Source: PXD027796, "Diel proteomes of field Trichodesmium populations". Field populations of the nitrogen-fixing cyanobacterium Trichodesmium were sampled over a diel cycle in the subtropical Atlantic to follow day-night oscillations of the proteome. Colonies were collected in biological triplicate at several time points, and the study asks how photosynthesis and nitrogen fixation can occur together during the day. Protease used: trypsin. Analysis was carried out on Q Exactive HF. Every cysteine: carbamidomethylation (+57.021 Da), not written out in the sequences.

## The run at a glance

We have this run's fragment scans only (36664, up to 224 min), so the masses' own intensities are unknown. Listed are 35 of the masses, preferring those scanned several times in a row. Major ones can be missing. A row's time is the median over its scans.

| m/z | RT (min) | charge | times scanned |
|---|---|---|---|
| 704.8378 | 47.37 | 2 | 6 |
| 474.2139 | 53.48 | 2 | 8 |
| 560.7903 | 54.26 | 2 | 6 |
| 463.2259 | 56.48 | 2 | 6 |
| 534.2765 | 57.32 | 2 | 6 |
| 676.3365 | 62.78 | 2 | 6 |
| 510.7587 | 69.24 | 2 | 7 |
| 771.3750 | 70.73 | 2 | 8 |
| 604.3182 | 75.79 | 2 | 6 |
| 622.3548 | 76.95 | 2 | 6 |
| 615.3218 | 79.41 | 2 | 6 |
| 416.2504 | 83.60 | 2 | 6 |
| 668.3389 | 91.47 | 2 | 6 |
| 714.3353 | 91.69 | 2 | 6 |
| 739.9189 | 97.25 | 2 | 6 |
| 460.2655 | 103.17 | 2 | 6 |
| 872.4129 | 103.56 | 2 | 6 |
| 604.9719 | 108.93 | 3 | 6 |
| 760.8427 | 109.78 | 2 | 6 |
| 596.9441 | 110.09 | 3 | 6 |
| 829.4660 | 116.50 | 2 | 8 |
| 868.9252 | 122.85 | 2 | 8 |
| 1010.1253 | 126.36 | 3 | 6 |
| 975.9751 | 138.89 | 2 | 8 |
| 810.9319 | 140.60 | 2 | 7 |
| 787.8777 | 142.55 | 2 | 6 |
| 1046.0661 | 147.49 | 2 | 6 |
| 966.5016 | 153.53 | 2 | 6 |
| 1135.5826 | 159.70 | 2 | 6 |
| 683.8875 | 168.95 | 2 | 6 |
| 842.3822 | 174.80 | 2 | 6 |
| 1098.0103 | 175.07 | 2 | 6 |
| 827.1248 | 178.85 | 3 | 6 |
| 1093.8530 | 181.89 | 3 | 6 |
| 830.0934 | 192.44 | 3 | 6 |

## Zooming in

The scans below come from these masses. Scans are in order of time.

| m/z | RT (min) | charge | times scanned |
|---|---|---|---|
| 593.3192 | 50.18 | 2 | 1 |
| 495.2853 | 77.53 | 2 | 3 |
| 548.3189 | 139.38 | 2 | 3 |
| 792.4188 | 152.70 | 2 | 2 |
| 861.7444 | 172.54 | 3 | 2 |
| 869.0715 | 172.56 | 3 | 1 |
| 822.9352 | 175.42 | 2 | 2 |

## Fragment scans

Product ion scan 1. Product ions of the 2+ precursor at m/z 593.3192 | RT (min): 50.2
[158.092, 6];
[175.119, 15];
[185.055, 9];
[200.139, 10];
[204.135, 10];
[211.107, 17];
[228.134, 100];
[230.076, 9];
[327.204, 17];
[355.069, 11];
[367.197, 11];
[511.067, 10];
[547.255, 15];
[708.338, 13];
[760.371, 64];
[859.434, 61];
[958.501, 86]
Suggested sequence: VQVVNVNNGSR - 0.99
Assigned peaks: 158.092 -> y1-NH3 | 175.119 -> y1 | 200.139 -> a2 | 211.107 -> b2-NH3 | 228.134 -> b2 | 327.204 -> b3 | 547.255 -> y5 | 760.371 -> y7 | 859.434 -> y8 | 958.501 -> y9

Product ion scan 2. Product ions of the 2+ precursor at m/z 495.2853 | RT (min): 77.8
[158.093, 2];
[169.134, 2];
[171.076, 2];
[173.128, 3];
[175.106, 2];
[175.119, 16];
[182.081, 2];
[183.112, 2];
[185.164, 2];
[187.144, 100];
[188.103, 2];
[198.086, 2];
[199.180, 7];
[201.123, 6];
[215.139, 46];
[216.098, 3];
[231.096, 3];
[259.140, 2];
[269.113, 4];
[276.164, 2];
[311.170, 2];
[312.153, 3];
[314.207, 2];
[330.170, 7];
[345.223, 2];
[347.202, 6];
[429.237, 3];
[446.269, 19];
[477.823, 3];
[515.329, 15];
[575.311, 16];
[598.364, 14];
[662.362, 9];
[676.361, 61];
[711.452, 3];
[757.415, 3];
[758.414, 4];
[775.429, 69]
Suggested sequence: TLVTEVATR - 0.99
Assigned peaks: 158.093 -> y1-NH3 | 173.128 -> int(VT-CO) | 175.119 -> y1 | 183.112 -> int(VT-H2O) | 187.144 -> a2 | 201.123 -> int(VT) | 215.139 -> b2 | 231.096 -> int(TE) | 259.140 -> y2-NH3 | 276.164 -> y2 | 314.207 -> b3 | 330.170 -> y6-NH3^2 | 347.202 -> y3 | 429.237 -> int(VTEV) | 446.269 -> y4 | 575.311 -> y5 | 676.361 -> y6 | 757.415 -> y7-H2O | 775.429 -> y7

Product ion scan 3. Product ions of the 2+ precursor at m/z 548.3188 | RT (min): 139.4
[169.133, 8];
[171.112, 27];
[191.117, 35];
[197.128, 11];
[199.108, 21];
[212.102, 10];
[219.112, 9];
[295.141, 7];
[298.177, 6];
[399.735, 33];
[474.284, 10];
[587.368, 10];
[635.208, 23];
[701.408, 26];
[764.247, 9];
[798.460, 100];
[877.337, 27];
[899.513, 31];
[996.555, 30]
Suggested sequence: VPTPNIWLR - 0.99
Assigned peaks: 169.133 -> a2 | 171.112 -> int(PT-CO) | 197.128 -> b2 | 199.108 -> int(PT) | 212.102 -> int(PN) | 298.177 -> b3 | 399.735 -> y6^2 | 474.284 -> y3 | 587.368 -> y4 | 701.408 -> y5 | 798.460 -> y6 | 899.513 -> y7 | 996.555 -> y8

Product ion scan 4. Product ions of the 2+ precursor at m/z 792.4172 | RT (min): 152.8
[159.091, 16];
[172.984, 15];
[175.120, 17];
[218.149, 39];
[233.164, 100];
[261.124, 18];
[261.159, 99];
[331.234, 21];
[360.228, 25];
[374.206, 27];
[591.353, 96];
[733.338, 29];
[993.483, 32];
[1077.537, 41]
Suggested sequence: FIVFHDAYPYLAK - 0.99
Assigned peaks: 218.149 -> y2 | 233.164 -> a2 | 261.124 -> int(YP) | 261.159 -> b2 | 331.234 -> y3 | 360.228 -> b3 | 374.206 -> int(PYL) | 591.353 -> y5 | 993.483 -> b8 | 1077.537 -> y9

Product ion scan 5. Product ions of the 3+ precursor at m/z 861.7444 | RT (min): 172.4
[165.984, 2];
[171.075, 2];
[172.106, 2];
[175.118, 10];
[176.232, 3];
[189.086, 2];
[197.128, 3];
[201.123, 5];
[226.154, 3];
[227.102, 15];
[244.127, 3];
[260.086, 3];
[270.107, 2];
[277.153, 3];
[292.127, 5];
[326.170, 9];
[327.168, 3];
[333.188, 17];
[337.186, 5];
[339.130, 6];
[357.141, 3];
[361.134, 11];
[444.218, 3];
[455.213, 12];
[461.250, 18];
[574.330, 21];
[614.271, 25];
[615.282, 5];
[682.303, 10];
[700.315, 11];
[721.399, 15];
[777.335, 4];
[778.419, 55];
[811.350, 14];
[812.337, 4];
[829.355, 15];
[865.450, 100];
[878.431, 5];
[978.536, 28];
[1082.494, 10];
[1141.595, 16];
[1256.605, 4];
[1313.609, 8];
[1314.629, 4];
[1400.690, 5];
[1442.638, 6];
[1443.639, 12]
Suggested sequence: EGTSPEVEPGVTSGDYLSGFIQGTR - 0.99
Assigned peaks: 171.075 -> int(TS-H2O) | 175.118 -> y1 | 189.086 -> int(TS) | 201.123 -> int(VT) | 227.102 -> int(PE) | 260.086 -> int(SGD) | 270.107 -> b3-H2O | 277.153 -> int(YL) | 292.127 -> int(SGF) | 326.170 -> int(PEV) | 333.188 -> y3 | 357.141 -> b4-H2O | 361.134 -> int(TSGD) | 444.218 -> y4-NH3 | 455.213 -> int(PEVE) | 461.250 -> y4 | 574.330 -> y5 | 682.303 -> b7-H2O | 700.315 -> b7 | 721.399 -> y6 | 778.419 -> y7 | 811.350 -> b8-H2O | 829.355 -> b8 | 865.450 -> y8 | 978.536 -> y9 | 1082.494 -> b11 | 1141.595 -> y10 | 1400.690 -> y13 | 1442.638 -> b15

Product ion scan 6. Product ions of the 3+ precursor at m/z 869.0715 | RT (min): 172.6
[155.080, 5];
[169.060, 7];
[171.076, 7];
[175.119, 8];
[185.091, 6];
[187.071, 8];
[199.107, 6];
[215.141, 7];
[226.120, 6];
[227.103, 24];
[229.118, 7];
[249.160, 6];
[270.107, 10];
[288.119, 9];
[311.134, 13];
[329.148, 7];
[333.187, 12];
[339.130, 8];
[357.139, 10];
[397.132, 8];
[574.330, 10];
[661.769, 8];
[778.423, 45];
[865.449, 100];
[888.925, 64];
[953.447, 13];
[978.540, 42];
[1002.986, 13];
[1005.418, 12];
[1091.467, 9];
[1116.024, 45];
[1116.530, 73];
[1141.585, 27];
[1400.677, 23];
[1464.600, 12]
Relative to scan 5, the neutral mass is about 21.98 Da heavier. The peaks in common include scan 5's y1, y3, y5, y7, y8, y9, y10 and y13. Shifted by that mass: that scan's b15 to 1464.600.
Suggested sequence: EGTSPEVEPGVTSGDYLSGFIQGTR, carrying a sodium ion in place of a proton (+21.982 Da) at an undetermined site - 0.90
Assigned peaks: 155.080 -> int(PG) | 169.060 -> b2-H2O | 175.119 -> y1 | 185.091 -> int(SP) | 187.071 -> b2 | 199.107 -> int(PE-CO) | 227.103 -> int(PE) | 229.118 -> int(EV) | 270.107 -> b3-H2O | 288.119 -> b3 | 333.187 -> y3 | 357.139 -> b4-H2O | 574.330 -> y5 | 778.423 -> y7 | 865.449 -> y8 | 953.447 -> y18^2 | 978.540 -> y9 | 1002.986 -> y19^2 | 1005.418 -> b10 | 1116.024 -> y21^2 | 1116.530 -> y21^2 isotope | 1141.585 -> y10 | 1400.677 -> y13 | 1464.600 -> b15

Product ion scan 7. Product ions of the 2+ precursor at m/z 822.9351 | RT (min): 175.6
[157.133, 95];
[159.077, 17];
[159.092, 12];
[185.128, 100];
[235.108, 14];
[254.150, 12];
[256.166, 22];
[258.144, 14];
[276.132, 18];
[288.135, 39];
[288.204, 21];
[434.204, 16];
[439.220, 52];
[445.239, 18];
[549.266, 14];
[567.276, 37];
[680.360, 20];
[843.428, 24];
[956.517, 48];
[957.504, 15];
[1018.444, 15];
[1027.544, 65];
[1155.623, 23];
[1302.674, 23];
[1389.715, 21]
Suggested sequence: ALASFQALYLQYEK - 0.99
Assigned peaks: 157.133 -> a2 | 159.077 -> int(AS) | 185.128 -> b2 | 235.108 -> int(SF) | 256.166 -> b3 | 258.144 -> y2-H2O | 276.132 -> int(FQ) | 434.204 -> int(ASFQ) | 439.220 -> y3 | 549.266 -> y4-H2O | 567.276 -> y4 | 680.360 -> y5 | 843.428 -> y6 | 956.517 -> y7 | 1027.544 -> y8 | 1155.623 -> y9 | 1302.674 -> y10 | 1389.715 -> y11

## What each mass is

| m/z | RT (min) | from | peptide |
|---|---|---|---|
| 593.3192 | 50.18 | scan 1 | VQVVNVNNGSR |
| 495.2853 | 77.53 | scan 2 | TLVTEVATR |
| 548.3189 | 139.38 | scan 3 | VPTPNIWLR |
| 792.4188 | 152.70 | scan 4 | FIVFHDAYPYLAK |
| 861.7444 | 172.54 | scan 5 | EGTSPEVEPGVTSGDYLSGFIQGTR |
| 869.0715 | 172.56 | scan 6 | EGTSPEVEPGVTSGDYLSGFIQGTR and a sodium ion in place of a proton (+21.982 Da), position not fixed by the fragments |
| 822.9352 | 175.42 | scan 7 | ALASFQALYLQYEK |